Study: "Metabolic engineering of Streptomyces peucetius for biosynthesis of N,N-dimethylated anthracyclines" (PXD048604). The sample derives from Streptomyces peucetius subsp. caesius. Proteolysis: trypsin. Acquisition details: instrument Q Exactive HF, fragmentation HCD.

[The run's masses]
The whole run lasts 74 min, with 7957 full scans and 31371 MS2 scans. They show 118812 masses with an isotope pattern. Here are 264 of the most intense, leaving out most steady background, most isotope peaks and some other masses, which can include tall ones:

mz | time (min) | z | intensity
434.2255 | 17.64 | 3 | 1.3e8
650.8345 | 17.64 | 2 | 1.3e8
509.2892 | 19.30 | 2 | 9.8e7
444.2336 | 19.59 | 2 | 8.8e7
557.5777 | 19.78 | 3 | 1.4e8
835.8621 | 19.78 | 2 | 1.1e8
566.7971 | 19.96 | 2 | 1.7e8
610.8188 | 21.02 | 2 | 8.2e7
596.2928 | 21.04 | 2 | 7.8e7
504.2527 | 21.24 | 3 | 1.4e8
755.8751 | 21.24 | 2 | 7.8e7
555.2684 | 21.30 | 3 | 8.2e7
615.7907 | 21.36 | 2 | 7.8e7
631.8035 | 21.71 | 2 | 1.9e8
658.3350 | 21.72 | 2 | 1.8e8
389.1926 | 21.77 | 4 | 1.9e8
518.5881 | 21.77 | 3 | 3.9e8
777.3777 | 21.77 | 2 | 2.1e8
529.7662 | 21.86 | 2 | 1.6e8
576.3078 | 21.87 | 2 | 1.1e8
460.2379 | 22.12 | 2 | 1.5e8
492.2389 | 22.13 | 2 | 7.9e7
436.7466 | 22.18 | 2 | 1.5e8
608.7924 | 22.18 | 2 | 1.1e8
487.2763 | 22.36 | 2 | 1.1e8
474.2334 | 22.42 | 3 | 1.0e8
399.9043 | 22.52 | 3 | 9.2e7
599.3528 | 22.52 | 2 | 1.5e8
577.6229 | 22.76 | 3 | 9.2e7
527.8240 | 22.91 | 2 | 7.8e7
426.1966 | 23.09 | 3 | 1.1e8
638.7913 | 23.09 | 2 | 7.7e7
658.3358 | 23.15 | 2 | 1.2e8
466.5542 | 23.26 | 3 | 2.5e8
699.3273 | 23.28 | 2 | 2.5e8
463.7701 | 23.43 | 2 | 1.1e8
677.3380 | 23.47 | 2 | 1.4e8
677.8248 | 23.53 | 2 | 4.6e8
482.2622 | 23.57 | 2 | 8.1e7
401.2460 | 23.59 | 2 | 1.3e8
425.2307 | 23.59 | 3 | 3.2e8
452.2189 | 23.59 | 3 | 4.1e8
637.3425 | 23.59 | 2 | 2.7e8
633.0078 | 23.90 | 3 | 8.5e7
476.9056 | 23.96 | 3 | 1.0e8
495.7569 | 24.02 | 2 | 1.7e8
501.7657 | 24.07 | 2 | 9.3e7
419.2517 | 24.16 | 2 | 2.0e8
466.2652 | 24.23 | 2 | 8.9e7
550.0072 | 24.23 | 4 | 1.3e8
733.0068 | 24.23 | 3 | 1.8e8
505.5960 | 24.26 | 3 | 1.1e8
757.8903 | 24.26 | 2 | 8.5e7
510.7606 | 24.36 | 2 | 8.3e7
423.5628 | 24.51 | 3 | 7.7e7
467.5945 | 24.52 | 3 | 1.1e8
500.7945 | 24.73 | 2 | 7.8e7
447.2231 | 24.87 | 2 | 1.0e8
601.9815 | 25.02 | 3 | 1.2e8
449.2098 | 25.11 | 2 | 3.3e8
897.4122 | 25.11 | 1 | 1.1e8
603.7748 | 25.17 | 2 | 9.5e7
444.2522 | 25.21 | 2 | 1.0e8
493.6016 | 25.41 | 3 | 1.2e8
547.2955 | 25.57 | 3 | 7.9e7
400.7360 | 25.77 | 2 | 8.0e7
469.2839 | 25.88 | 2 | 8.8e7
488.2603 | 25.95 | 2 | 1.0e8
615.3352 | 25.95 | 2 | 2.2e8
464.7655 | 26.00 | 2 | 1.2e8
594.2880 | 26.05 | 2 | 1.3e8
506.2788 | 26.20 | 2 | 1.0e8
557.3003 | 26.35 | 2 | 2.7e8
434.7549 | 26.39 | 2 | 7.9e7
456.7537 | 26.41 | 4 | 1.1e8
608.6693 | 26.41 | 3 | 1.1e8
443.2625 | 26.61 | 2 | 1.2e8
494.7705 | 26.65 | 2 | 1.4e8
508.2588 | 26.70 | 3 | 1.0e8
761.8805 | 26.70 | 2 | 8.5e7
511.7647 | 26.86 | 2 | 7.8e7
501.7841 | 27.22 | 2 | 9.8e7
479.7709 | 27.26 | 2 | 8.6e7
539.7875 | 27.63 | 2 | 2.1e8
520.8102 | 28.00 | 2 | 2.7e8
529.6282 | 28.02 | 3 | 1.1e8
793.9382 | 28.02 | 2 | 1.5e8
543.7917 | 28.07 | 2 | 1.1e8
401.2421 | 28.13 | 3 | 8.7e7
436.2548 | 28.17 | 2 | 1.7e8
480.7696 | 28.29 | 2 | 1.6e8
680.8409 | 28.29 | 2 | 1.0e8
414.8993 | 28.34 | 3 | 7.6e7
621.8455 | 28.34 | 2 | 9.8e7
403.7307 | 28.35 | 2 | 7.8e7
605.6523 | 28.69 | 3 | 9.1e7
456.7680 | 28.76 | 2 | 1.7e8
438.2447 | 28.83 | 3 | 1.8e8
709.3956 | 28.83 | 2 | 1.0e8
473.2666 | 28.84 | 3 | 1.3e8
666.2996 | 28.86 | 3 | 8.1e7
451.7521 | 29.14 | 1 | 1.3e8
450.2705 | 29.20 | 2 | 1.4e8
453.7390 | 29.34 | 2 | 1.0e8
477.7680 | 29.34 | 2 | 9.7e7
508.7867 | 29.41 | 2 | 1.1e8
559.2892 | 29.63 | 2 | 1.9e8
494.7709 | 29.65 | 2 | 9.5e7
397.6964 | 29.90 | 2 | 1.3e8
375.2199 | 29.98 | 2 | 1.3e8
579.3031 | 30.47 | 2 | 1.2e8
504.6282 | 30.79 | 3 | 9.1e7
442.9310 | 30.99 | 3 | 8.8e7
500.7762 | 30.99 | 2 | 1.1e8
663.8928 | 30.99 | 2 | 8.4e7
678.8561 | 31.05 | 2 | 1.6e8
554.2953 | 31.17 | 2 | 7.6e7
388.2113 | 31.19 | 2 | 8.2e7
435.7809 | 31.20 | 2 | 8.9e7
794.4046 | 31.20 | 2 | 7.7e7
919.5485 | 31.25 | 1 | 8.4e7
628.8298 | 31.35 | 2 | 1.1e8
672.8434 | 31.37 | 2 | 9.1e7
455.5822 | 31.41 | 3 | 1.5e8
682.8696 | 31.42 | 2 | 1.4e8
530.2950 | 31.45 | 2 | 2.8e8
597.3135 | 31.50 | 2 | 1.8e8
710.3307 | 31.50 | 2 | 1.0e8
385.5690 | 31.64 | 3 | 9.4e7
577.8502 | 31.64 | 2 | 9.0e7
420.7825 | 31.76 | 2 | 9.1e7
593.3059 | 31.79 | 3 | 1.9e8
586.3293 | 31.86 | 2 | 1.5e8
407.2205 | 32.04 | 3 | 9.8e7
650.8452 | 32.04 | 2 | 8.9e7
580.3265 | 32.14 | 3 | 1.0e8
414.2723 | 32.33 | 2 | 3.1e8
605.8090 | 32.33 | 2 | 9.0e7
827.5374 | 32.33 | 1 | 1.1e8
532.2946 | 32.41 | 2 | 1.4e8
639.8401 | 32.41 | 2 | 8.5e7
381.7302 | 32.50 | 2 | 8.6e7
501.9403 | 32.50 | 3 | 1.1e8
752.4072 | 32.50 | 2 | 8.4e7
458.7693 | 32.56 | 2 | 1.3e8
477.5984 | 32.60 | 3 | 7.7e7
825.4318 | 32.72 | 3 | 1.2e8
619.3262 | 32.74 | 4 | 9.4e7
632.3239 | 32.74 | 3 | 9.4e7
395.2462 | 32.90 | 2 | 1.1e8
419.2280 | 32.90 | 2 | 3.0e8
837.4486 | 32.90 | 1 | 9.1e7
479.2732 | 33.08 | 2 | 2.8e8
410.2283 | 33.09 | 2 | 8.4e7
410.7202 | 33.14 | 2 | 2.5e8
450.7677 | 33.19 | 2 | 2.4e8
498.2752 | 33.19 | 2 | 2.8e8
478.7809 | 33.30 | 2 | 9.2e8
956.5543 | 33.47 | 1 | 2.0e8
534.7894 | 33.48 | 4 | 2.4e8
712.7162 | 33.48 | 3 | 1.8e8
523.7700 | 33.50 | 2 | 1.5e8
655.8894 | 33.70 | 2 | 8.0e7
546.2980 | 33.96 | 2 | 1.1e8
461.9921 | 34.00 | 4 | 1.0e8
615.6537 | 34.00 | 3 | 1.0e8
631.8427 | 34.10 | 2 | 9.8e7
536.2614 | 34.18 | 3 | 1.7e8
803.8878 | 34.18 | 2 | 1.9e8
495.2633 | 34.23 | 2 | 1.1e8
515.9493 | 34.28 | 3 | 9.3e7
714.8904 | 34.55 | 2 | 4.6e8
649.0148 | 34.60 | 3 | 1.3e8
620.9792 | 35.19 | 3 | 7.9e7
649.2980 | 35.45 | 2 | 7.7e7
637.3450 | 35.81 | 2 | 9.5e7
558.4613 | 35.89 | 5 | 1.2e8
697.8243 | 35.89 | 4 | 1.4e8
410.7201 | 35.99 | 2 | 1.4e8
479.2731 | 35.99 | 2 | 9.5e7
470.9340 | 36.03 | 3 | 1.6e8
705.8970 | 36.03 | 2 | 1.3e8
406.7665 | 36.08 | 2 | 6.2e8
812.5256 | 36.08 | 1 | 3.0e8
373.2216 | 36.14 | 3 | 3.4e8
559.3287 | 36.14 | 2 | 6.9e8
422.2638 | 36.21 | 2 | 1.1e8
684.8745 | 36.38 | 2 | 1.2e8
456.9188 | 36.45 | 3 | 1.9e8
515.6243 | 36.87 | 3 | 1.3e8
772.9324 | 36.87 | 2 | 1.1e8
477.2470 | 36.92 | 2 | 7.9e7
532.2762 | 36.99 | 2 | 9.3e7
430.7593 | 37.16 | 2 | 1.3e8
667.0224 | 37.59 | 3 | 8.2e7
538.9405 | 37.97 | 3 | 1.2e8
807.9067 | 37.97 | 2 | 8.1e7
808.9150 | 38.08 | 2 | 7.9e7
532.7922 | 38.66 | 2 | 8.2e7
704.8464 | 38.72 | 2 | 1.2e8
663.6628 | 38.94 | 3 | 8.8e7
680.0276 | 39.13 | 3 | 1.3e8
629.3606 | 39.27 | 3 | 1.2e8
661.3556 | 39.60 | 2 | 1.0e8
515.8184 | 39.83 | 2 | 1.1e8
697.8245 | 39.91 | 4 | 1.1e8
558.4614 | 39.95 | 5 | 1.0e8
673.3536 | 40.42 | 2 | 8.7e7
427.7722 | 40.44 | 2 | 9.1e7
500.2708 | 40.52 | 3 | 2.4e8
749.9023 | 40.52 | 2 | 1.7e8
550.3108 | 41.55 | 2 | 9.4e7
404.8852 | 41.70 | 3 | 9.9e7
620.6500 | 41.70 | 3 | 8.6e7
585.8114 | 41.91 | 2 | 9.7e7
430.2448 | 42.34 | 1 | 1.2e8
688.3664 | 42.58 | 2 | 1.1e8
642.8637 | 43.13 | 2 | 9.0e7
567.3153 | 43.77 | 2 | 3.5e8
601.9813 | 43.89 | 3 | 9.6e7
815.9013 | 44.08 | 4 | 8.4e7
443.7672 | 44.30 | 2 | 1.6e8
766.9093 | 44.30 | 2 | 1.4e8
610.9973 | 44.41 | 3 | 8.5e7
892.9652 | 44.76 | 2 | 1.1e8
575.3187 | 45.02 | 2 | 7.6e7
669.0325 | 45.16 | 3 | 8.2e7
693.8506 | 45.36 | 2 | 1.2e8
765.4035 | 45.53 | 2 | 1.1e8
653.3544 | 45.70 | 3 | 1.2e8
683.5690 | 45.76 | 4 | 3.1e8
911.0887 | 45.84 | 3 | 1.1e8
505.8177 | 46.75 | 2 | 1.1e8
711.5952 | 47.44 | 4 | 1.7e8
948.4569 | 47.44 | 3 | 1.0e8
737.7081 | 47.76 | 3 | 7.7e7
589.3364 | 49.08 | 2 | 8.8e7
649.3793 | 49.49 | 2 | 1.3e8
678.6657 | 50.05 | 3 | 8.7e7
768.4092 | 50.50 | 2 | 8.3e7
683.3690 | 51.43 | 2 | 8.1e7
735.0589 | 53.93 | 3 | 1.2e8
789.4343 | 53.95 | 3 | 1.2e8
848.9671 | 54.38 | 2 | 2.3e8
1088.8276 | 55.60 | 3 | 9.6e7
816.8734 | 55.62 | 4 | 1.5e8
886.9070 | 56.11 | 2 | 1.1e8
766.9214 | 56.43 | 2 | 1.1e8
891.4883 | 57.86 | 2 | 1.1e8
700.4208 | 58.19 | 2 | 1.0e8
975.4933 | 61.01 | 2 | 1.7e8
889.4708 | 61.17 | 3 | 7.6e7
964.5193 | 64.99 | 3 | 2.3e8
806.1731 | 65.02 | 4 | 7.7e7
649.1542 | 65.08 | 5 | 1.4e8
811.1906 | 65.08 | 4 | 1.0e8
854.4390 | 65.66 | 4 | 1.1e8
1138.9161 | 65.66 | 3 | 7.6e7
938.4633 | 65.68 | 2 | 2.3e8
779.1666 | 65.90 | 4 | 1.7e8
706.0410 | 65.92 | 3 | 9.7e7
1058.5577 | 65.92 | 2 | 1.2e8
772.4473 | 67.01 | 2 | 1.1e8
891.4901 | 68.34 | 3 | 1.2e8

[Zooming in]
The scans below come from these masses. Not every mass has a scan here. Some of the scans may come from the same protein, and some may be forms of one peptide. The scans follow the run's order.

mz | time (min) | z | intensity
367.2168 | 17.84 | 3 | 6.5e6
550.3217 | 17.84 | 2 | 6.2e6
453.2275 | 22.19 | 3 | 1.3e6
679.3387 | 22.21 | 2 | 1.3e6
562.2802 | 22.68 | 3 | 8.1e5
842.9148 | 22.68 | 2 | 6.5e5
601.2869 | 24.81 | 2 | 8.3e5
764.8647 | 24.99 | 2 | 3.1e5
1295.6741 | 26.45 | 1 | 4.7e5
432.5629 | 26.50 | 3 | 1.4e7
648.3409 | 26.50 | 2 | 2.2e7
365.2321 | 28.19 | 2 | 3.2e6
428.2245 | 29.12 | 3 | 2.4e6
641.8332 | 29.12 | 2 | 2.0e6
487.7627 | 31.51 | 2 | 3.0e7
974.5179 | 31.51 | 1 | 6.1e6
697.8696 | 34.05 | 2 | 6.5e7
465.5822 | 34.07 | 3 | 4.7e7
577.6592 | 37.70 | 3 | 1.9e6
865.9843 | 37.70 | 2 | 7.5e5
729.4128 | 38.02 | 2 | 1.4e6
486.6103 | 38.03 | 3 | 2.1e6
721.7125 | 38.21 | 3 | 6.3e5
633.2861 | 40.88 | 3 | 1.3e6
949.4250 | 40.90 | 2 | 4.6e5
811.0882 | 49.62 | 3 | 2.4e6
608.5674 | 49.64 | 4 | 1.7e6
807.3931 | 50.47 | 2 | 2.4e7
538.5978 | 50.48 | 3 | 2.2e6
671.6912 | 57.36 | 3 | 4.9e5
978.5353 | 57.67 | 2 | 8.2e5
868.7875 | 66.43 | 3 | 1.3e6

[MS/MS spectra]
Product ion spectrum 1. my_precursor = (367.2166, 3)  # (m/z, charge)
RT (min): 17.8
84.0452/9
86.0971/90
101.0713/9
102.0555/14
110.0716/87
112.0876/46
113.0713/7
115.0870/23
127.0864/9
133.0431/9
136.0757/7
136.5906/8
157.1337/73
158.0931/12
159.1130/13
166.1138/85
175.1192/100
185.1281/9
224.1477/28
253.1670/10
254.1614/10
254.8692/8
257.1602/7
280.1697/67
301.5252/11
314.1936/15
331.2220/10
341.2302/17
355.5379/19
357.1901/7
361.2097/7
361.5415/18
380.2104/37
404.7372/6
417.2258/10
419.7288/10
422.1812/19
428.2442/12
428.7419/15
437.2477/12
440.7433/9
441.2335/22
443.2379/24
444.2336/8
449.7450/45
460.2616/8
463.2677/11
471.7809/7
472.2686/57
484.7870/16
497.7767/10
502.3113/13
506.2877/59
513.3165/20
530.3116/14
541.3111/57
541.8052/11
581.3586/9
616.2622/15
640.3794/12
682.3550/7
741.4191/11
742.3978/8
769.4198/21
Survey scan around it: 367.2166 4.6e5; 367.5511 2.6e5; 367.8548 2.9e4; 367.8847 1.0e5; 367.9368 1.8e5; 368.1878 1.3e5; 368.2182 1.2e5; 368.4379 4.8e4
Peptide: ALRAEVERR
Assignment confidence: firm, 99%
Source protein: SalK (OGH68_14355, A0ABY6I6C0)
Assigned peaks: {"y1": 175.1192, "Imm-L/I": 86.0971, "y2^2": 166.1138, "a2": 157.1337, "y4^2": 280.1697, "y8-NH3^2": 506.2877, "b5": 541.3111, "Imm-R-NH3": 112.0876, "y7-NH3^2": 449.7450, "y6^2": 380.2104, "y3-NH3": 443.2379, "b7": 769.4198, "a5": 513.3165, "prec-NH3^3": 361.5415, "b3": 341.2302, "y2-NH3": 314.1936, "Imm-E": 102.0555, "b6": 640.3794, "y1-NH3": 158.0931, "b8^2": 463.2677, "y2": 331.2220, "b2": 185.1281, "Imm-E-H2O": 84.0452, "y3": 460.2616, "int RAE": 357.1901, "prec-H2O^3": 361.2097}

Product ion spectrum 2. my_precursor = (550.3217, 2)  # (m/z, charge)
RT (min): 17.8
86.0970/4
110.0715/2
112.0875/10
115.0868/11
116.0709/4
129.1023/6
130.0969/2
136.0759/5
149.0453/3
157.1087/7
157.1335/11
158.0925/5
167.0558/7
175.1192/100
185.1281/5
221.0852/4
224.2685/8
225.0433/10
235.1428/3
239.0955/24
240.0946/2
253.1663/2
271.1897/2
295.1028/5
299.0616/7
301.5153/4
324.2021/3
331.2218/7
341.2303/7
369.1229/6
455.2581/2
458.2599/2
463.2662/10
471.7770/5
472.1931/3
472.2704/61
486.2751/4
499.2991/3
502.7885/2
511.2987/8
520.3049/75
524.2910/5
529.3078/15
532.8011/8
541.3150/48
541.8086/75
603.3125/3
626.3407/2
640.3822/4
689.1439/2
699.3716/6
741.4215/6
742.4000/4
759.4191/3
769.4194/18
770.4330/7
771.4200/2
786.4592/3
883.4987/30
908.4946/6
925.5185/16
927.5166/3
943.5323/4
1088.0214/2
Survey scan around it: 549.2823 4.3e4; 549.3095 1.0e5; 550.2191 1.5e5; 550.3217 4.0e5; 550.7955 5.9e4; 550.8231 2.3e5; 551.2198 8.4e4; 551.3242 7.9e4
The same neutral mass as scan 1, in a different charge state and at about the same time. Recurring here: that scan's b2, b3, b5, b6, b7, b8^2, y1 and y2.
Peptide: ALRAEVERR
Assignment confidence: firm, 99%
Source protein: SalK (OGH68_14355, A0ABY6I6C0)
Assigned peaks: {"y1": 175.1192, "prec-NH3^2": 541.8086, "b5": 541.3150, "b7": 769.4194, "b8": 925.5185, "a2": 157.1335, "b8^2": 463.2662, "Imm-R-NH3": 112.0875, "y1-H2O": 157.1087, "y2": 331.2218, "b3": 341.2303, "b8-NH3": 908.4946, "a7": 741.4215, "b5-NH3": 524.2910, "b2": 185.1281, "y1-NH3": 158.0925, "Imm-L/I": 86.0970, "b6": 640.3822, "b3-NH3": 324.2021, "y6": 759.4191, "y7^2": 458.2599}

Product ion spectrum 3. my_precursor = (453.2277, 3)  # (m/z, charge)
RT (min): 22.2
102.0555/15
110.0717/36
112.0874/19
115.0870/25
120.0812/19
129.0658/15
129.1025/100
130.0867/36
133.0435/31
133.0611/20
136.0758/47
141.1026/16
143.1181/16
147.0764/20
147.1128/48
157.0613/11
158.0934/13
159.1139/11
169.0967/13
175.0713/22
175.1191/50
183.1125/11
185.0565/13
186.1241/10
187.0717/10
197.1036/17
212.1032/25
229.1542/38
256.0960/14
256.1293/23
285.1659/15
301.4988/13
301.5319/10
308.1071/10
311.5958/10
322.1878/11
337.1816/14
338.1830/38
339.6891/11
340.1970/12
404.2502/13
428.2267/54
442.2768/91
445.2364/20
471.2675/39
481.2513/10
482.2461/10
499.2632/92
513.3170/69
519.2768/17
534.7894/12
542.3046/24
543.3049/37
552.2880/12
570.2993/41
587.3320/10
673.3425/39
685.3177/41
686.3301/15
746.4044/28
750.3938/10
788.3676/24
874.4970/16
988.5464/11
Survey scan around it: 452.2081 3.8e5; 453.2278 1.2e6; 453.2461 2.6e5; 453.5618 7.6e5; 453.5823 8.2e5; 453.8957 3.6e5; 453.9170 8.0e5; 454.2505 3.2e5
Peptide: RAAEAADC(cam)AGRPL
Assignment confidence: firm, 99%
Source protein: SalK (OGH68_14355, A0ABY6I6C0)
Assigned peaks: {"b5": 499.2632, "y4": 442.2768, "y5": 513.3170, "b4": 428.2267, "b7": 685.3177, "b6": 570.2993, "a5": 471.2675, "y6": 673.3425, "y2": 229.1542, "Imm-C(cam)": 133.0435, "a6": 542.3046, "y7": 788.3676, "Imm-R-NH3": 112.0874, "int AGR": 285.1659, "Imm-E": 102.0555, "y6^2": 337.1816, "b6-H2O": 552.2880, "b5-H2O": 481.2513}

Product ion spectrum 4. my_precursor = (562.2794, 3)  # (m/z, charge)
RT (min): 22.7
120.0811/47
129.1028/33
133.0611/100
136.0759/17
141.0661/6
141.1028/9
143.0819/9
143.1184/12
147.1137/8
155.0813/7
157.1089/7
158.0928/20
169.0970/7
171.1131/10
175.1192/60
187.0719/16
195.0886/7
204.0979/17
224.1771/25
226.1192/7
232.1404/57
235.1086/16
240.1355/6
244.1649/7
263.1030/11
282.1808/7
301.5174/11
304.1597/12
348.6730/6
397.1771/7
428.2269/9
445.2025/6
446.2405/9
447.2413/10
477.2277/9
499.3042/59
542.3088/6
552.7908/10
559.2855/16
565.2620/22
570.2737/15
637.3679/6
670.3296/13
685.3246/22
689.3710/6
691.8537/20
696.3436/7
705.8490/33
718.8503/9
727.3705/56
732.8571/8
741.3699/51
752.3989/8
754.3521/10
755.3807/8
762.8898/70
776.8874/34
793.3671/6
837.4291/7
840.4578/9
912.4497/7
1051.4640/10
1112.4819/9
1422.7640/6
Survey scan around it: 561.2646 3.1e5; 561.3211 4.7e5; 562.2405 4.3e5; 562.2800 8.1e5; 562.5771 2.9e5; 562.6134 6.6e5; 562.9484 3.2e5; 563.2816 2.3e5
Relative to scan 3, this peptide measures about 327.16 Da heavier. The peaks in common include scan 3's b4 and b7. Moved by the same mass: scan 3's y5 to 840.4578 (y9 here).
Peptide: RAAEAADC(cam)AGRPLAAAN
Assignment confidence: firm, 99%
Source protein: SalK (OGH68_14355, A0ABY6I6C0)
Assigned peaks: {"y1": 133.0611, "b15^2": 741.3699, "b16^2": 776.8874, "b14^2": 705.8490, "b11^2": 565.2620, "b7": 685.3246, "y2": 204.0979, "y2-NH3": 187.0719, "b13^2": 670.3296, "b11-NH3": 1112.4819, "y9": 840.4578, "b4": 428.2269, "y8-NH3": 752.3989, "b15-NH3^2": 732.8571, "int PLA": 282.1808}

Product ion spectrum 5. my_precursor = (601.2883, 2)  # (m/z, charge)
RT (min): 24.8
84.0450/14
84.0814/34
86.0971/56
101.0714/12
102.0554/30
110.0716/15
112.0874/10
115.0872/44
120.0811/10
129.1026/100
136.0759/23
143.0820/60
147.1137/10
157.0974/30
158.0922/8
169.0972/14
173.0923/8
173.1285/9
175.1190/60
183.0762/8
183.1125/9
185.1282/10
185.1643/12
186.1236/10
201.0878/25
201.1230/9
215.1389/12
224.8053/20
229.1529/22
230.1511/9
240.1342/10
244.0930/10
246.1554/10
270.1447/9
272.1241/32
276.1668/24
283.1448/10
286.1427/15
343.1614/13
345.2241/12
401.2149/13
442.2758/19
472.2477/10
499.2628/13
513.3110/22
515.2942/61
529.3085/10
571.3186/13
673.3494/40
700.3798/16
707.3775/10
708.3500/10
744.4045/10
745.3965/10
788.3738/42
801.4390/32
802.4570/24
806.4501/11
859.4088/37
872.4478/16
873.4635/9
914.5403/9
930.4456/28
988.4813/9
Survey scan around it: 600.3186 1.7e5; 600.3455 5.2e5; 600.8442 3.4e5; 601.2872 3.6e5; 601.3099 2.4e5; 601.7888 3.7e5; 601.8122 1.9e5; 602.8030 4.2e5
Compared with scan 3, the neutral mass is about 156.10 Da lighter. Recurring here: scan 3's y2, y4, y5, y6 and y7. Shifted by that mass: that scan's b4 to 272.1241 (b3 here), b5 to 343.1614 (b4 here).
Peptide: AAEAADC(cam)AGRPL
Assignment confidence: firm, 99%
Source protein: SalK (OGH68_14355, A0ABY6I6C0)
Assigned peaks: {"b2": 143.0820, "Imm-L/I": 86.0971, "a2": 115.0872, "y7": 788.3738, "y6": 673.3494, "y8": 859.4088, "b3": 272.1241, "Imm-E": 102.0554, "y9": 930.4456, "y2": 229.1529, "y5": 513.3110, "y4": 442.2758, "Imm-E-H2O": 84.0450, "b4": 343.1614, "Imm-R-NH3": 112.0874}

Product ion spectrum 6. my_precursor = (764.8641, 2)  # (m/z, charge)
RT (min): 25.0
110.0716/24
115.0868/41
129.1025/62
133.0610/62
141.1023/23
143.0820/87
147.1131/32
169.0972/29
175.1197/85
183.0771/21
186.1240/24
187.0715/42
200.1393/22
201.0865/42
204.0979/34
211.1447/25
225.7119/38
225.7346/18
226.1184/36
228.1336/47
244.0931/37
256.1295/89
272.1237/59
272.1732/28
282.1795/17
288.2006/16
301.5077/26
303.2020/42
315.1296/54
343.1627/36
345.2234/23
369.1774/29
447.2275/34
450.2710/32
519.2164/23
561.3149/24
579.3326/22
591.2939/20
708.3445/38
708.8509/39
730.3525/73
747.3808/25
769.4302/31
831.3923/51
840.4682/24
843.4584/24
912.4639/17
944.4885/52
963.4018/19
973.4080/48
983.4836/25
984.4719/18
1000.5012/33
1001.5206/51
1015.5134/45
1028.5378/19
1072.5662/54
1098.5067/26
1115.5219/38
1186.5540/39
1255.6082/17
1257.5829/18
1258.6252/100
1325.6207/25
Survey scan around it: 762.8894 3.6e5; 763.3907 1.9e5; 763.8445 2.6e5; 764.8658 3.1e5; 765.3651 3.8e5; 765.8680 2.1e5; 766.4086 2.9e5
Relative to scan 4, the neutral mass is about 156.10 Da lighter. Shared peaks include scan 4's y1, y2 and y9. Moved by the same mass: scan 4's b4 to 272.1237 (b3 here).
Peptide: AAEAADC(cam)AGRPLAAAN
Assignment confidence: firm, 99%
Source protein: SalK (OGH68_14355, A0ABY6I6C0)
Assigned peaks: {"b2": 143.0820, "y1": 133.0610, "b3": 272.1237, "b10": 973.4080, "y2-NH3": 187.0715, "a2": 115.0868, "y12": 1186.5540, "y11": 1115.5219, "b4": 343.1627, "y2": 204.0979, "y10": 1000.5012, "y8": 769.4302, "y11-NH3": 1098.5067, "y10-NH3": 983.4836, "b14": 1325.6207, "y9": 840.4682, "y13": 1257.5829, "int PLA": 282.1795}

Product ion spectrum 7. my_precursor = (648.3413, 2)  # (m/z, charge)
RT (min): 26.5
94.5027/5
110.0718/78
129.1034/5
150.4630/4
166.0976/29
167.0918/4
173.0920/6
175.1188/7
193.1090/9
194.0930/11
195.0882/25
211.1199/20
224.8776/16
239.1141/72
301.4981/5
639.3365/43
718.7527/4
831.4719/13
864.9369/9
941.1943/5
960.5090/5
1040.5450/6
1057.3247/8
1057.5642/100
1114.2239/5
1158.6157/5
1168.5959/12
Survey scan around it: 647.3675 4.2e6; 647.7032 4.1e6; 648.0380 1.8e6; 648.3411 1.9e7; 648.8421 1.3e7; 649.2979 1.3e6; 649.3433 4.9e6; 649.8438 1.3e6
Peptide: HTPELTQNLSR
Assignment confidence: firm, 99%
Assigned peaks: {"y9": 1057.5642, "Imm-H": 110.0718, "b2": 239.1141, "prec-H2O^2": 639.3365, "a2": 211.1199, "y7": 831.4719, "y1": 175.1188, "y9-NH3": 1040.5450, "y10": 1158.6157, "y8": 960.5090}

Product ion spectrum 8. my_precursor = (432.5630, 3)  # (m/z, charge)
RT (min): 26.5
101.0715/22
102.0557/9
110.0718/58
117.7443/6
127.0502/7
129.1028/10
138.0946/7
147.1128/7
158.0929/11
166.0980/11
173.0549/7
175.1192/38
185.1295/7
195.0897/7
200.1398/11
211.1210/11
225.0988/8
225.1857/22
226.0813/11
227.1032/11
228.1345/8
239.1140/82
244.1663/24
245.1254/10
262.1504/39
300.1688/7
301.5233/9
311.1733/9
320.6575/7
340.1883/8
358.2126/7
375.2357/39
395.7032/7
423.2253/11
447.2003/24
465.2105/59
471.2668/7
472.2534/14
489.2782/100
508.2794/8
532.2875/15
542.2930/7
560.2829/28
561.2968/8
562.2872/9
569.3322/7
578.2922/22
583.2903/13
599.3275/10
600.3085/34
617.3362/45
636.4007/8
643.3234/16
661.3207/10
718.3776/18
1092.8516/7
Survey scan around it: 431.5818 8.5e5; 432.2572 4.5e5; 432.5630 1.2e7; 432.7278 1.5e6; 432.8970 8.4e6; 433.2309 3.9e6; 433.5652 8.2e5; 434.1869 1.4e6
Peptide: HTPELTQNLSR
Assignment confidence: firm, 99%
Assigned peaks: {"y4": 489.2782, "b2": 239.1140, "b4": 465.2105, "Imm-H": 110.0718, "y5": 617.3362, "y3": 375.2357, "y2": 262.1504, "y1": 175.1192, "y5-NH3": 600.3085, "b5-H2O": 560.2829, "b4-H2O": 447.2003, "Imm-Q": 101.0715, "b5": 578.2922, "y6": 718.3776, "y4-NH3": 472.2534, "int PE": 227.1032, "y1-NH3": 158.0929, "int NL-CO": 200.1398, "a2": 211.1210, "y2-NH3": 245.1254, "y5-H2O": 599.3275, "Imm-E": 102.0557, "int NL": 228.1345, "int PEL": 340.1883, "y5-H2O^2": 300.1688, "y4-H2O": 471.2668, "y3-NH3": 358.2126}

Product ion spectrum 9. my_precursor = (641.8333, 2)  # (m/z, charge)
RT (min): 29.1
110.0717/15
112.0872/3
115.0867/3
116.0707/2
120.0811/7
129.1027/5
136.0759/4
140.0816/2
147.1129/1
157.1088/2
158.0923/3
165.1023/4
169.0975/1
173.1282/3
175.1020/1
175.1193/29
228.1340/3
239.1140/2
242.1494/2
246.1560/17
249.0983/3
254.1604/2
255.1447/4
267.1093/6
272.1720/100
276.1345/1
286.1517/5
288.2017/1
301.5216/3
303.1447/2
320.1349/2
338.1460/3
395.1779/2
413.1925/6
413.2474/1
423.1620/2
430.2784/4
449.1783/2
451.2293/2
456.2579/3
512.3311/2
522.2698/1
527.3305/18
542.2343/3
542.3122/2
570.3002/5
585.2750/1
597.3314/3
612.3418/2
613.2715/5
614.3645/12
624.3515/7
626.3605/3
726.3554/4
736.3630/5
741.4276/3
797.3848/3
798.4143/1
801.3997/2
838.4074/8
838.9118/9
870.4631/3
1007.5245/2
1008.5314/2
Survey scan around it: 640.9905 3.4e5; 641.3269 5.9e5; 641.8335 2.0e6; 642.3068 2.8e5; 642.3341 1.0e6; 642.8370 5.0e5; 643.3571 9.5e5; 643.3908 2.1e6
Peptide: FQHEAIAVDPR
Assignment confidence: firm, 99%
Source protein: PhoX family protein (OGH68_29340, A0ABY6IGW5)
Assigned peaks: {"y2": 272.1720, "y1": 175.1193, "Imm-H": 110.0717, "Imm-F": 120.0811, "b3": 413.1925, "int HE": 267.1093, "b5": 613.2715, "b6": 726.3554, "y2-NH3": 255.1447, "Imm-R-NH3": 112.0872, "int HEA": 338.1460, "b4": 542.2343, "y7": 741.4276, "y1-NH3": 158.0923, "int HE-H2O": 249.0983, "b7": 797.3848, "y8": 870.4631, "int HEAI": 451.2293, "y2-H2O": 254.1604, "int HEA-H2O": 320.1349, "y1-H2O": 157.1088, "b3-H2O": 395.1779, "int HE-CO": 239.1140, "y9 13C": 1008.5314, "y9": 1007.5245, "a5": 585.2750, "b2": 276.1345}

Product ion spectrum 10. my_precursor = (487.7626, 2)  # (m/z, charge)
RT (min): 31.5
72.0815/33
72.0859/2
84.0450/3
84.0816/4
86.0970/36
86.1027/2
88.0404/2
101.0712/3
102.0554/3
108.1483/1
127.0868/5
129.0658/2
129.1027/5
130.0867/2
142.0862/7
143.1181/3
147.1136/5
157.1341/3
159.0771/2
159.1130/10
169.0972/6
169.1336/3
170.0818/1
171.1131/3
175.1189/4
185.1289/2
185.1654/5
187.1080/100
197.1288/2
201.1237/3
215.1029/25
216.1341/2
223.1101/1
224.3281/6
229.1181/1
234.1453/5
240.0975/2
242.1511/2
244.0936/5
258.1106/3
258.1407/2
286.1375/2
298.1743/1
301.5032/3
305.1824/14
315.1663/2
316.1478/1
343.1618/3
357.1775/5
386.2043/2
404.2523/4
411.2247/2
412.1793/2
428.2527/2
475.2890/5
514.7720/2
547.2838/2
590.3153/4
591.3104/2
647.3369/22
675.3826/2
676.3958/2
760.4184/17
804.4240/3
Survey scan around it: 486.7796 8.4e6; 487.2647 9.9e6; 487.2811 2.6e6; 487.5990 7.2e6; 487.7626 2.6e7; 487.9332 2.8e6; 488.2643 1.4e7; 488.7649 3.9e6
Peptide: DVLGDAVASK
Assignment confidence: firm, 99%
Source protein: SalK (OGH68_14355, A0ABY6I6C0)
Assigned peaks: {"a2": 187.1080, "Imm-L/I": 86.0970, "Imm-V": 72.0815, "b2": 215.1029, "y7": 647.3369, "y8": 760.4184, "y3": 305.1824, "y5": 475.2890, "y2": 234.1453, "int LGDA": 357.1775, "y1-H2O": 129.1027, "int GDA": 244.0936, "y1": 147.1136, "Imm-K-NH3": 84.0816, "y4": 404.2523, "y6": 590.3153, "int LG-CO": 143.1181, "int GDAV": 343.1618, "int LG": 171.1131, "int LGD": 286.1375, "y7-H2O^2": 315.1663, "y2-H2O": 216.1341, "a1": 88.0404, "y1-NH3": 130.0867, "int AVA": 242.1511, "int AS": 159.0771}

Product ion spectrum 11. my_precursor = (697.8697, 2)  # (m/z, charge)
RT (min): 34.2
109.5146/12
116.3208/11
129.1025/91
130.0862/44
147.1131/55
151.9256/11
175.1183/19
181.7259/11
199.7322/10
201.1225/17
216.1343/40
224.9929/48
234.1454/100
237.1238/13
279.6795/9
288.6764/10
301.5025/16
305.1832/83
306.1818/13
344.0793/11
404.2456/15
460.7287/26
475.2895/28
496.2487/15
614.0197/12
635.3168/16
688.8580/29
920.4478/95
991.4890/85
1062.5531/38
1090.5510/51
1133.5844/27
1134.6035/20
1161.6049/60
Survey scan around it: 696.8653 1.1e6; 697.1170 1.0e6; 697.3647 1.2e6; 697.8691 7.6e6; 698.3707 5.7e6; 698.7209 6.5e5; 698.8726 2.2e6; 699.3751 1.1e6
Against scan 10, this peptide measures about 420.21 Da heavier. Recurring here: that scan's y1, y2, y3 and y5. Shifted by that mass: that scan's b2 to 635.3168 (b5 here).
Peptide: TYRDVLGDAVASK
Assignment confidence: firm, 99%
Source protein: SalK (OGH68_14355, A0ABY6I6C0)
Assigned peaks: {"y2": 234.1454, "b8": 920.4478, "y1-H2O": 129.1025, "b9": 991.4890, "y3": 305.1832, "y1": 147.1131, "b10": 1090.5510, "y1-NH3": 130.0862, "y2-H2O": 216.1343, "prec-H2O^2": 688.8580, "y5": 475.2895, "b8^2": 460.7287, "b5": 635.3168, "b9^2": 496.2487, "a2": 237.1238}

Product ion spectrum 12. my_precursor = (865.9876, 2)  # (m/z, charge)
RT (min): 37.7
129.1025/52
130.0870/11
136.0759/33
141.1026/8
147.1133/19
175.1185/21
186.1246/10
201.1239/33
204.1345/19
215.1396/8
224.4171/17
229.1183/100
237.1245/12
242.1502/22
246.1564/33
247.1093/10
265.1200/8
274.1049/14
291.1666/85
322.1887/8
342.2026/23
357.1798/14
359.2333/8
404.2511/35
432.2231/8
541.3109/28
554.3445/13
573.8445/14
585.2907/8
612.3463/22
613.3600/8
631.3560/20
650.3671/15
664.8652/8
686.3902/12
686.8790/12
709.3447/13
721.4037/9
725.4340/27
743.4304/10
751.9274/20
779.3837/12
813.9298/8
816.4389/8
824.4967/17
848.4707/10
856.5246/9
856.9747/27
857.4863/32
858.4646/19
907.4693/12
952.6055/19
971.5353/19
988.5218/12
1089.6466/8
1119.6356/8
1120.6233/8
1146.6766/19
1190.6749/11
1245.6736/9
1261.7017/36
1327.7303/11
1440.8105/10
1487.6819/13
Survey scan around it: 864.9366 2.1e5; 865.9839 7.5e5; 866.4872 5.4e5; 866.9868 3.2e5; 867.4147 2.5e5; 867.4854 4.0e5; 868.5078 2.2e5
Peptide: VELQN(deam)GHKVLAHISGK
Assignment confidence: firm, 99%
Source protein: Translation initiation factor IF-1 (infA, A0ABY6IA40)
Assigned peaks: {"b2": 229.1183, "y3": 291.1666, "y1-H2O": 129.1025, "y12": 1261.7017, "y4": 404.2511, "a2": 201.1239, "y5": 541.3109, "prec-H2O^2": 856.9747, "y7": 725.4340, "b3": 342.2026, "y6": 612.3463, "int LQ": 242.1502, "y12^2": 631.3560, "y14^2": 751.9274, "y1": 147.1133, "y11": 1146.6766, "y9": 952.6055, "y2": 204.1345, "y8": 824.4967, "y11^2": 573.8445, "int LQN(deam)": 357.1798, "y13-NH3^2": 686.8790, "b7": 779.3837, "b8": 907.4693, "b9-H2O": 988.5218, "y13-H2O^2": 686.3902, "b12": 1327.7303, "y1-NH3": 130.0870, "b11": 1190.6749, "b13": 1440.8105, "y2-H2O": 186.1246, "y10": 1089.6466, "int LAH": 322.1887, "y15^2": 816.4389, "b5": 585.2907, "b10": 1119.6356}

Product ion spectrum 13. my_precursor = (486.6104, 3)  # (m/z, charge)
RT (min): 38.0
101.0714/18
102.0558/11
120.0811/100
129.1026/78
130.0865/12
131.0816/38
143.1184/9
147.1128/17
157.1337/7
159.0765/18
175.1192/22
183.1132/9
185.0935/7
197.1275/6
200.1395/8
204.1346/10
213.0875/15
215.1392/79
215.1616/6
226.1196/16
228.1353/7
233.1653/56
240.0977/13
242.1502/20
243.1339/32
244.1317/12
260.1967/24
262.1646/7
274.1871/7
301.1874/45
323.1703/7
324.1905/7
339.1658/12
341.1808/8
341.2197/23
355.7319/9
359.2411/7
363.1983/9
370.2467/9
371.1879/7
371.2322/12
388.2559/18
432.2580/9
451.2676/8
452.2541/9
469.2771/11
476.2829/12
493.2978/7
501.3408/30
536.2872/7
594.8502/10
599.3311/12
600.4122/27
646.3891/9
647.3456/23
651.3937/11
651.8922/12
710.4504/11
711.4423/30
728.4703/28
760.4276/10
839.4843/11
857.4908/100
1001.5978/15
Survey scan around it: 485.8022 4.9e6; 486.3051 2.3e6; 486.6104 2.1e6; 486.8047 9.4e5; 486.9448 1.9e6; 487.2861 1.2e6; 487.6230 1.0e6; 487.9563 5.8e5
Peptide: FLPDKPLGGTGSLR
Assignment confidence: firm, 99%
Source protein: PhoX family protein (OGH68_29340, A0ABY6IGW5)
Assigned peaks: {"Imm-F": 120.0811, "y9": 857.4908, "a2": 233.1653, "y7": 647.3456, "y1": 175.1192, "y12^2": 599.3311, "y9-H2O": 839.4843, "y8": 760.4276, "y4": 432.2580, "b6-NH3^2": 341.1808, "int LGG": 228.1353, "y10^2": 493.2978}

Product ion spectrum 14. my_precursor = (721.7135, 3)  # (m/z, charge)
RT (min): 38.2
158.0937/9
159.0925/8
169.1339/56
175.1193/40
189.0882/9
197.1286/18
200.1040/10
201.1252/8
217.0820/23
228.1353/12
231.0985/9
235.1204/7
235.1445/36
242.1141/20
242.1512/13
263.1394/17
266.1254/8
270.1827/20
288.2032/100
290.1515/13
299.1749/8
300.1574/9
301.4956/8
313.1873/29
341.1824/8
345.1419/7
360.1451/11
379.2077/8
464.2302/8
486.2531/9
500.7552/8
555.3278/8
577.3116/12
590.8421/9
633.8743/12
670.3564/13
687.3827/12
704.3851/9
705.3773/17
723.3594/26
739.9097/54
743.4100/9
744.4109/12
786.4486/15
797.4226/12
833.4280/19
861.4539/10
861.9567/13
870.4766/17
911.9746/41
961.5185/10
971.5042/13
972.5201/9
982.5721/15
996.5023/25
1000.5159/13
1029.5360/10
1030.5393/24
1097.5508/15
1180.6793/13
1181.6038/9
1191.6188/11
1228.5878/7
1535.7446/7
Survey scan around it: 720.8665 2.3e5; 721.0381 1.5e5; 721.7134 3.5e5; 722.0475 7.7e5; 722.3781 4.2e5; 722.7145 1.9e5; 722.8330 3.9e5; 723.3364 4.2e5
Peptide: SGPVTQDPDRQPVVQVGDLR
Assignment confidence: firm, 99%
Assigned peaks: {"y2": 288.2032, "y13^2": 739.9097, "y16^2": 911.9746, "y1": 175.1193, "a4": 313.1873, "b3": 242.1141, "y7": 786.4486, "y9": 982.5721, "y6-NH3": 670.3564, "y15^2 13C": 861.9567, "y11^2": 633.8743, "y14^2": 797.4226, "y6": 687.3827, "y19-H2O^2": 1029.5360, "y15^2": 861.4539, "y17^2": 961.5185, "y1-NH3": 158.0937, "b4": 341.1824, "int TQD": 345.1419}

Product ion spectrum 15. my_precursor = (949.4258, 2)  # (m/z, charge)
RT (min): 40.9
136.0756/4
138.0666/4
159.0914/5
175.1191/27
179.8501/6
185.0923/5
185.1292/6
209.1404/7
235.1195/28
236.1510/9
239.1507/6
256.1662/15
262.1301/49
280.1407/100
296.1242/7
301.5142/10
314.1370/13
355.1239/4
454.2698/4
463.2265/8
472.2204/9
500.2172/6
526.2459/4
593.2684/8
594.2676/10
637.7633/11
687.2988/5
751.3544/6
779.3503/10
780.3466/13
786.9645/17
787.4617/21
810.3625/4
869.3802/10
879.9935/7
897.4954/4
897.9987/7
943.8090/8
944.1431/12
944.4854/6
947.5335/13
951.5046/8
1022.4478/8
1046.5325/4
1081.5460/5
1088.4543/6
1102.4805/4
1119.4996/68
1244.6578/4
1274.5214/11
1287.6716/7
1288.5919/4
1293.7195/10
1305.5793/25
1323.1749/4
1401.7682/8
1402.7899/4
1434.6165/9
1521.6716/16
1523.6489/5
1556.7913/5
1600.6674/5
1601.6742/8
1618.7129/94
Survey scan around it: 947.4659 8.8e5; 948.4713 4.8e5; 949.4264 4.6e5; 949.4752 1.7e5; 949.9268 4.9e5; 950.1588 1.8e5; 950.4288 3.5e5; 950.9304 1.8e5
Peptide: AAHPSEWPNQWMSNSR
Assignment confidence: firm, 99%
Assigned peaks: {"b3": 280.1407, "y13": 1618.7129, "y9": 1119.4996, "b3-H2O": 262.1301, "int HP": 235.1195, "y1": 175.1191, "y10": 1305.5793, "y6": 780.3466, "int PSE": 314.1370, "y14-H2O^2": 869.3802, "b7": 779.3503, "y5": 594.2676, "y11": 1434.6165, "y8": 1022.4478, "b6": 593.2684, "y13-NH3": 1601.6742, "y4": 463.2265, "int PSE-H2O": 296.1242, "a7": 751.3544, "int PSEW": 500.2172, "Imm-W": 159.0914, "int PS": 185.0923, "y9-NH3": 1102.4805}

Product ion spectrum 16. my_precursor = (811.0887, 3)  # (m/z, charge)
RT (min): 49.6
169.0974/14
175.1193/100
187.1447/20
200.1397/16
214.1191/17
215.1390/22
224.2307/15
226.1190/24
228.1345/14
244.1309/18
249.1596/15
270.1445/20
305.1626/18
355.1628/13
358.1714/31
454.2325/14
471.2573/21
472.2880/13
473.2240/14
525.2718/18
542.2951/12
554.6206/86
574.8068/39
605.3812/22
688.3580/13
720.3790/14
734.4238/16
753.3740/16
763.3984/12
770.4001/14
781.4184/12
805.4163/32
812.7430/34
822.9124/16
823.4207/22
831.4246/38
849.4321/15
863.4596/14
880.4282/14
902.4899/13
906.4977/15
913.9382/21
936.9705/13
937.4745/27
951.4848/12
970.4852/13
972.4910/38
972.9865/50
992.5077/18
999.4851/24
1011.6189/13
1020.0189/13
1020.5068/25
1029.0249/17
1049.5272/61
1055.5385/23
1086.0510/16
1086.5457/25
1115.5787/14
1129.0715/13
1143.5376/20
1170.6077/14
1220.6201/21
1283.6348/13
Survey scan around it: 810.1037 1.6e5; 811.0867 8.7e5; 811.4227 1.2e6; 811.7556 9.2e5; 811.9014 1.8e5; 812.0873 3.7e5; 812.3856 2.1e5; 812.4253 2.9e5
Peptide: SGVNLAIDRMPEREEEIVAFR
Assignment confidence: firm, 99%
Assigned peaks: {"y1": 175.1193, "y16-NH3^2 13C": 972.9865, "y9^2": 574.8068, "y16-NH3^2": 972.4910, "y13^2": 831.4246, "prec-NH3^3": 805.4163, "b4": 358.1714, "y15-NH3^2 13C": 937.4745, "y18-NH3^2 13C": 1086.5457, "b3-H2O": 226.1190, "b19^2": 1055.5385, "y13-NH3^2 13C": 823.4207, "y5": 605.3812, "b16^2": 913.9382, "b5": 471.2573, "b3": 244.1309, "y8": 992.5077, "y2-NH3": 305.1626, "b6-NH3": 525.2718, "y17-NH3^2": 1029.0249, "int VN": 214.1191, "y13-NH3^2": 822.9124, "int NL-CO": 200.1397, "y18-NH3^2": 1086.0510, "y6": 734.4238, "y12^2": 753.3740, "b15^2": 849.4321, "b5-NH3": 454.2325, "int NL": 228.1345, "y14-NH3^2": 880.4282, "b13^2": 720.3790, "b8": 770.4001, "y7": 863.4596, "b18^2": 1020.0189, "b17^2": 970.4852, "y15-NH3^2": 936.9705, "b12": 1283.6348, "b20^2": 1129.0715, "b6": 542.2951}

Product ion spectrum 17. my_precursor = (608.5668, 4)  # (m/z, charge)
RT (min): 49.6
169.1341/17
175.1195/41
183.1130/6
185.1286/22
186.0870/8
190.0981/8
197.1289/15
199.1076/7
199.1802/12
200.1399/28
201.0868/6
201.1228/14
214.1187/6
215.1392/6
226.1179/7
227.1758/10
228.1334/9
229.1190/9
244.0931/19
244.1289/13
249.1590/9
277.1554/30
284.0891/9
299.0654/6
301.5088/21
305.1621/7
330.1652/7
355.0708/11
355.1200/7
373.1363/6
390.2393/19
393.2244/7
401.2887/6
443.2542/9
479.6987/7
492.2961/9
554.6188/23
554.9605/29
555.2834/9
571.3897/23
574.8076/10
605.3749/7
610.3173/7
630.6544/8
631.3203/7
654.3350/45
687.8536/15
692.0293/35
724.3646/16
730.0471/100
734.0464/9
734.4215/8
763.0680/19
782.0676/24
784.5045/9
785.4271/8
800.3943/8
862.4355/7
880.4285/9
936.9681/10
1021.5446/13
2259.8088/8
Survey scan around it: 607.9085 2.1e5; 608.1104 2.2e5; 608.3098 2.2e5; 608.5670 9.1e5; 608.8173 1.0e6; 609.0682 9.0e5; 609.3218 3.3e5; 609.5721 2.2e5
The same neutral mass as scan 16, in a different charge state and at about the same time. The peaks in common include scan 16's b3, y1, y5, y6 and y9^2.
Peptide: SGVNLAIDRMPEREEEIVAFR
Assignment confidence: firm, 99%
Assigned peaks: {"y18^3": 730.0471, "y16^3": 654.3350, "y1": 175.1195, "y17^3": 692.0293, "int NL-CO": 200.1399, "y20^3": 782.0676, "y13^3": 554.6188, "int LA": 185.1286, "y19^3": 763.0680, "y11^2": 687.8536, "int ID-CO": 201.1228, "b3": 244.1289, "y9^2": 574.8076, "y15-NH3^2": 936.9681, "y14-NH3^2": 880.4285, "int ID": 229.1190, "int NL": 228.1334, "y4": 492.2961, "y6": 734.4215, "y15^3": 630.6544, "y3": 393.2244, "y2-NH3": 305.1621, "y5": 605.3749, "b3-H2O": 226.1179, "int VN": 214.1187}

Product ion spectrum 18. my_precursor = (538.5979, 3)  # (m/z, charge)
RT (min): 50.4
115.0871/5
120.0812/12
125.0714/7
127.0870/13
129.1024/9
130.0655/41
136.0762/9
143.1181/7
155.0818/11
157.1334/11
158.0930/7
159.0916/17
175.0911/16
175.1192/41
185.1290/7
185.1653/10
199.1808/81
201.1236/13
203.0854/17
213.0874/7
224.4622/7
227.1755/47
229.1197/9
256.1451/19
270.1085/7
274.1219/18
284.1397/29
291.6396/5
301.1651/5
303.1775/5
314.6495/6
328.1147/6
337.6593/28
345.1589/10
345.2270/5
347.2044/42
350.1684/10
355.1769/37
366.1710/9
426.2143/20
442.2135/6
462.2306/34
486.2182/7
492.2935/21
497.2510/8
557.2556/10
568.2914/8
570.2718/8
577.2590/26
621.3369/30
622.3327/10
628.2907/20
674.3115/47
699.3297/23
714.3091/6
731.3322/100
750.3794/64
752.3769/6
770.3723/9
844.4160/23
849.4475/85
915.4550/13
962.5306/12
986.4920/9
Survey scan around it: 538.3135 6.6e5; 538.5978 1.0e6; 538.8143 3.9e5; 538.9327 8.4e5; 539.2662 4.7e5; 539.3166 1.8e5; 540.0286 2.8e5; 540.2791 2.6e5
Peptide: MAAAPWAALGPDDTAR
Assignment confidence: firm, 99%
Source protein: SalK (OGH68_14355, A0ABY6I6C0)
Assigned peaks: {"y7": 731.3322, "y6": 674.3115, "y3": 347.2044, "y1": 175.1192, "int APW": 355.1769, "y4": 462.2306, "int PW": 284.1397, "y6^2": 337.6593, "y5": 577.2590, "y8": 844.4160, "b7": 699.3297, "b6": 628.2907, "int AAPW": 426.2143, "int PW-CO": 256.1451, "b3": 274.1219, "Imm-W": 159.0916, "b2": 203.0854, "a2": 175.0911, "int GP-CO": 127.0870, "y9": 915.4550, "int AL-CO": 157.1334, "int GP": 155.0818, "b4": 345.1589, "b8": 770.3723, "y10": 986.4920, "y7^2": 366.1710, "int GPD": 270.1085, "int AL": 185.1290, "y1-NH3": 158.0930, "int PD": 213.0874, "y7-NH3": 714.3091, "int PDD": 328.1147, "b5": 442.2135}

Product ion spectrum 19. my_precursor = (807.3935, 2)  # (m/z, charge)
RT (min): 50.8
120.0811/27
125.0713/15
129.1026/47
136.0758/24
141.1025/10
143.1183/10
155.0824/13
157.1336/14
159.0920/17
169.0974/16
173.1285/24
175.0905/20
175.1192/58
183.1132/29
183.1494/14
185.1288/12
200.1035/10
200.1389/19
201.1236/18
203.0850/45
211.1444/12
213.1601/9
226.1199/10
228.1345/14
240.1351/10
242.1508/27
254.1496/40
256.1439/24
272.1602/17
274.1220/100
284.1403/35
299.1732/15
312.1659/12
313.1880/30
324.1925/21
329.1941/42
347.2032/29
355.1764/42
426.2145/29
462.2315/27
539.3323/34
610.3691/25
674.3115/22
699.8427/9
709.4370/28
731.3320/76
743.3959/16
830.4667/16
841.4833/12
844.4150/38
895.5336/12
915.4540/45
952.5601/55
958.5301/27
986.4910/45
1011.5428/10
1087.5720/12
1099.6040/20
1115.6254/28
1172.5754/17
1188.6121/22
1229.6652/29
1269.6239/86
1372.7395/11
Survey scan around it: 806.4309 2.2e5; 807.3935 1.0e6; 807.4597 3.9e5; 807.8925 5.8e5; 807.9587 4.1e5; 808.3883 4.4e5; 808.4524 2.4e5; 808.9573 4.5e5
The same neutral mass as scan 18, in a different charge state and at about the same time. Recurring here: that scan's y1, y3, y4, y6, y7, y8, y9 and y10.
Peptide: MAAAPWAALGPDDTAR
Assignment confidence: firm, 99%
Source protein: SalK (OGH68_14355, A0ABY6I6C0)
Assigned peaks: {"b3": 274.1220, "y12": 1269.6239, "y7": 731.3320, "y1": 175.1192, "y9": 915.4540, "y10": 986.4910, "b2": 203.0850, "y3-H2O": 329.1941, "int APW": 355.1764, "y8": 844.4150, "int AAPW": 426.2145, "y3": 347.2032, "y4": 462.2315, "y6": 674.3115, "a2": 175.0905, "Imm-W": 159.0920, "y11": 1172.5754, "int AAP": 240.1351}
Probable co-eluting peptide: LQALTEGAGASVDLLR [z=2] - b2 242.1508, b3 313.1880, y10 958.5301, y11 1087.5720, y14 1372.7395

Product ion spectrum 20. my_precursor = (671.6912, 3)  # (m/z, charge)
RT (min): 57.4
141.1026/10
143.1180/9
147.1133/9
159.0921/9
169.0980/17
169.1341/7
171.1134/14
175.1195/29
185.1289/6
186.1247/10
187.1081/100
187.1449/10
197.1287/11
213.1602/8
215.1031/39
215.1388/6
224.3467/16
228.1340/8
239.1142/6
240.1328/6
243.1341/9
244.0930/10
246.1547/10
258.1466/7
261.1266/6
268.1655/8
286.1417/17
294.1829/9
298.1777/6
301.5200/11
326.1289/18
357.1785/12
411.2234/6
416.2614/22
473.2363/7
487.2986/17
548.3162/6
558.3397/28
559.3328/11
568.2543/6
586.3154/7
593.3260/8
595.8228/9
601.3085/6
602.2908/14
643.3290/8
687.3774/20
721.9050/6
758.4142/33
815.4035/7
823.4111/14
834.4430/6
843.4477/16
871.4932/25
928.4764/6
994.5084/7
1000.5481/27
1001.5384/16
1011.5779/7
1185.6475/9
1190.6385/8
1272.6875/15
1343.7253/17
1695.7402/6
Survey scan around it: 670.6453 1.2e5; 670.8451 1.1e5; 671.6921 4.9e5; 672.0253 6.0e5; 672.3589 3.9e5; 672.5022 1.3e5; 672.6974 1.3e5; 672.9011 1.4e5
Compared with scan 10, this peptide measures about 1038.54 Da heavier. Recurring here: scan 10's b2. Moved by the same mass: scan 10's y1 to 1185.6475 (y11 here), y2 to 1272.6875 (y12 here), y3 to 1343.7253 (y13 here).
Peptide: DVLGDAVASK(cam)ELAEAAGLAR
Assignment confidence: good, 90%
Source protein: SalK (OGH68_14355, A0ABY6I6C0)
Assigned peaks: {"a2": 187.1081, "b2": 215.1031, "y8": 758.4142, "y1": 175.1195, "y6": 558.3397, "y10": 1000.5481, "y9": 871.4932, "y4": 416.2614, "y7": 687.3774, "y13": 1343.7253, "y5": 487.2986, "int LGD": 286.1417, "y17^2": 843.4477, "y12": 1272.6875, "int LG": 171.1134, "int LGDA": 357.1785, "int GDA": 244.0930, "y2": 246.1547, "int LG-CO": 143.1180, "y11": 1185.6475, "int EL": 243.1341, "y11^2": 593.3260, "int VL": 213.1602, "int VAS": 258.1466, "int ASK(cam)E": 473.2363, "int EL-CO": 215.1388, "int LA": 185.1289, "int VAS-H2O": 240.1328, "y17-H2O^2": 834.4430, "y14^2": 721.9050}

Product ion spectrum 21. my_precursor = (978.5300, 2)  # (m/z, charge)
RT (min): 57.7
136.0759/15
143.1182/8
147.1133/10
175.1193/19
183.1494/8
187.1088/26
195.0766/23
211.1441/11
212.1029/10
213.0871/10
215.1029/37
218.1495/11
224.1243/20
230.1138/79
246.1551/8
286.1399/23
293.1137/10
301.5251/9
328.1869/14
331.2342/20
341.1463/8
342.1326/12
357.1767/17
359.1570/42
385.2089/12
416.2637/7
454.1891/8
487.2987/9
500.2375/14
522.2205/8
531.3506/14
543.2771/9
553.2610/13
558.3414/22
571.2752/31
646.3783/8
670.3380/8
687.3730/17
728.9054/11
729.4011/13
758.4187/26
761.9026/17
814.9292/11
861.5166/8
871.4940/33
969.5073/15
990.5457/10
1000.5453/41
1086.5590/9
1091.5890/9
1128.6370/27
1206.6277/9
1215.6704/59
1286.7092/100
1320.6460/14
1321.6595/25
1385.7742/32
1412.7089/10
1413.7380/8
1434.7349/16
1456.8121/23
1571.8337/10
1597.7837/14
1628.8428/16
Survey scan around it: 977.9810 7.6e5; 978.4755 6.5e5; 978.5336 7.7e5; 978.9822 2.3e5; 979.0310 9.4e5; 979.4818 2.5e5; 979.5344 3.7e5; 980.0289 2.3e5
Against scan 20, this peptide measures about 57.01 Da lighter. Recurring here: that scan's y2, y4, y5, y6, y7, y8, y9 and y10. Moved by the same mass, divided by the ion's charge: that scan's y11 to 1128.6370, y12 to 1215.6704, y13 to 1286.7092, y17^2 to 814.9292.
Peptide: DVLGDAVASKELAEAAGLAR
Assignment confidence: firm, 99%
Source protein: SalK (OGH68_14355, A0ABY6I6C0)
Assigned peaks: {"y13": 1286.7092, "y12": 1215.6704, "y10": 1000.5453, "b2": 215.1029, "y9": 871.4940, "y14": 1385.7742, "b6": 571.2752, "y11": 1128.6370, "a2": 187.1088, "y8": 758.4187, "int LGD": 286.1399, "y15": 1456.8121, "y6": 558.3414, "y1": 175.1193, "b16-H2O^2": 761.9026, "int LGDA": 357.1767, "y7": 687.3730, "y17": 1628.8428, "prec-H2O^2": 969.5073, "b5": 500.2375, "b3": 328.1869, "b17": 1597.7837, "b6-H2O": 553.2610, "y15^2 13C": 729.4011, "b4": 385.2089, "y17^2": 814.9292, "y15^2": 728.9054, "y16": 1571.8337, "y5": 487.2987, "b11^2": 543.2771, "b7": 670.3380, "y2": 246.1551, "y4": 416.2637}
Probable co-eluting peptide: TQEYLDDTETLDSILAK [z=2] - y1 147.1133, y2 218.1495, b2 230.1138, y3 331.2342, b3 359.1570, b4 522.2205, y5 531.3506, y6 646.3783, y12 1320.6460

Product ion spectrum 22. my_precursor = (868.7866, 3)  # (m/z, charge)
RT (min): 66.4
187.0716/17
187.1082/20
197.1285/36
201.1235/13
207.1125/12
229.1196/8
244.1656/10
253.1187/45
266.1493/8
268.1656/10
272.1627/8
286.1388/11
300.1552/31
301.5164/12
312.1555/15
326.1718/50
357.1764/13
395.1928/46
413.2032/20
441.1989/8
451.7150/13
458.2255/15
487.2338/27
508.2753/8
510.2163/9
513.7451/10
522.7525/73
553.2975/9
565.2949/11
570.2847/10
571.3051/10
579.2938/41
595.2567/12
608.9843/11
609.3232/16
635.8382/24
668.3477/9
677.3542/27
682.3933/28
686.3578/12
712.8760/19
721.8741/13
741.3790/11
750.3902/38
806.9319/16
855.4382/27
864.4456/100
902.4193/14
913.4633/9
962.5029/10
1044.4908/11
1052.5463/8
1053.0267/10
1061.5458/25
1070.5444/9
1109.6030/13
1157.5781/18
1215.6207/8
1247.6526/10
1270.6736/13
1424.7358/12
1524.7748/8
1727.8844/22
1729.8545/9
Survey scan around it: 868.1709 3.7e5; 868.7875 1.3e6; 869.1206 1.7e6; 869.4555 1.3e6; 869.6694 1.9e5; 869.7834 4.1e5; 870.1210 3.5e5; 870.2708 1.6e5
Peptide: EHRGDGHLAALLTAGLDPVESLVSF
Assignment confidence: firm, 99%
Source protein: SalK (OGH68_14355, A0ABY6I6C0)
Assigned peaks: {"b17^2": 864.4456, "b10^2": 522.7525, "int LDP": 326.1718, "y2": 253.1187, "b11^2": 579.2938, "b15^2": 750.3902, "int PV": 197.1285, "b13-H2O^2": 677.3542, "b17-H2O^2": 855.4382, "b9^2": 487.2338, "b21-H2O^2": 1061.5458, "b12^2": 635.8382, "b17": 1727.8844, "int VS": 187.1082, "int PVES": 413.2032, "b14-H2O^2": 712.8760, "b11": 1157.5781, "b16^2": 806.9319, "int DPV": 312.1555, "b8": 902.4193, "b12": 1270.6736, "int SL": 201.1235, "b8^2": 451.7150, "int AGLD": 357.1764, "b14^2": 721.8741, "b5": 595.2567, "b13^2": 686.3578, "b14-H2O": 1424.7358, "b10": 1044.4908, "int GLD": 286.1388, "b15-H2O^2": 741.3790, "b19^2": 962.5029, "b11-H2O^2": 570.2847, "b10-H2O^2": 513.7451, "b21^2": 1070.5444, "y12-H2O": 1215.6207, "int LD": 229.1196, "int DPVE": 441.1989}

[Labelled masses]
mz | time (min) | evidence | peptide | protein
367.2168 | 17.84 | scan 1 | ALRAEVERR | SalK (A0ABY6I6C0)
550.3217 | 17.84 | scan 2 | ALRAEVERR | SalK (A0ABY6I6C0)
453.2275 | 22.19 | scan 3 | RAAEAADC(cam)AGRPL | SalK (A0ABY6I6C0)
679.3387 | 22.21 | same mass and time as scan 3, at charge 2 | RAAEAADC(cam)AGRPL | SalK (A0ABY6I6C0)
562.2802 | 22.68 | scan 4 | RAAEAADC(cam)AGRPLAAAN | SalK (A0ABY6I6C0)
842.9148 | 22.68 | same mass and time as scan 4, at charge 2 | RAAEAADC(cam)AGRPLAAAN | SalK (A0ABY6I6C0)
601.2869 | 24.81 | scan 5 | AAEAADC(cam)AGRPL | SalK (A0ABY6I6C0)
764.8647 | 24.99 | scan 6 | AAEAADC(cam)AGRPLAAAN | SalK (A0ABY6I6C0)
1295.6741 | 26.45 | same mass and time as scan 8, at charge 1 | HTPELTQNLSR | -
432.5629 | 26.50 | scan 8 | HTPELTQNLSR | -
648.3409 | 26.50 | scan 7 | HTPELTQNLSR | -
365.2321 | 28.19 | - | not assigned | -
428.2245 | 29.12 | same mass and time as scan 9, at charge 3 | FQHEAIAVDPR | PhoX family protein (A0ABY6IGW5)
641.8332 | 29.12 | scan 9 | FQHEAIAVDPR | PhoX family protein (A0ABY6IGW5)
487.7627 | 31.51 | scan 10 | DVLGDAVASK | SalK (A0ABY6I6C0)
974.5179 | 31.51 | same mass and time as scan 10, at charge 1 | DVLGDAVASK | SalK (A0ABY6I6C0)
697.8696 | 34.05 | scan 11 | TYRDVLGDAVASK | SalK (A0ABY6I6C0)
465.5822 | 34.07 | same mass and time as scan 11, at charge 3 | TYRDVLGDAVASK | SalK (A0ABY6I6C0)
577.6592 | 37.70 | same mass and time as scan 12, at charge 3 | VELQN(deam)GHKVLAHISGK | infA
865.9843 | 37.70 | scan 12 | VELQN(deam)GHKVLAHISGK | infA
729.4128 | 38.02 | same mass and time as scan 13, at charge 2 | FLPDKPLGGTGSLR | PhoX family protein (A0ABY6IGW5)
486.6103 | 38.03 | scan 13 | FLPDKPLGGTGSLR | PhoX family protein (A0ABY6IGW5)
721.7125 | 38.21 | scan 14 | SGPVTQDPDRQPVVQVGDLR | -
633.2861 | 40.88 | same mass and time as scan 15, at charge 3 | AAHPSEWPNQWMSNSR | -
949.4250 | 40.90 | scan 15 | AAHPSEWPNQWMSNSR | -
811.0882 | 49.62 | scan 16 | SGVNLAIDRMPEREEEIVAFR | -
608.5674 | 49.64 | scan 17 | SGVNLAIDRMPEREEEIVAFR | -
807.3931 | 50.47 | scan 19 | MAAAPWAALGPDDTAR | SalK (A0ABY6I6C0)
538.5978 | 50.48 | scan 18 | MAAAPWAALGPDDTAR | SalK (A0ABY6I6C0)
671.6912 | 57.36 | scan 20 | DVLGDAVASK(cam)ELAEAAGLAR | SalK (A0ABY6I6C0)
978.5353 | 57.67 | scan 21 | DVLGDAVASKELAEAAGLAR | SalK (A0ABY6I6C0)
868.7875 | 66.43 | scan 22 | EHRGDGHLAALLTAGLDPVESLVSF | SalK (A0ABY6I6C0)

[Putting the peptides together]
- Scans 1, 2, 3, 4, 5, 6, 10, 11, 18, 19, 20, 21 and 22: 10 peptides of SalK (OGH68_14355, A0ABY6I6C0). These scans cover residues 110-149, 171-195, 241-249 and 253-268 of its 297 residues.
- Scans 9 and 13: 2 peptides of PhoX family protein (OGH68_29340, A0ABY6IGW5). These scans cover residues 205-215 and 236-249 of its 452 residues.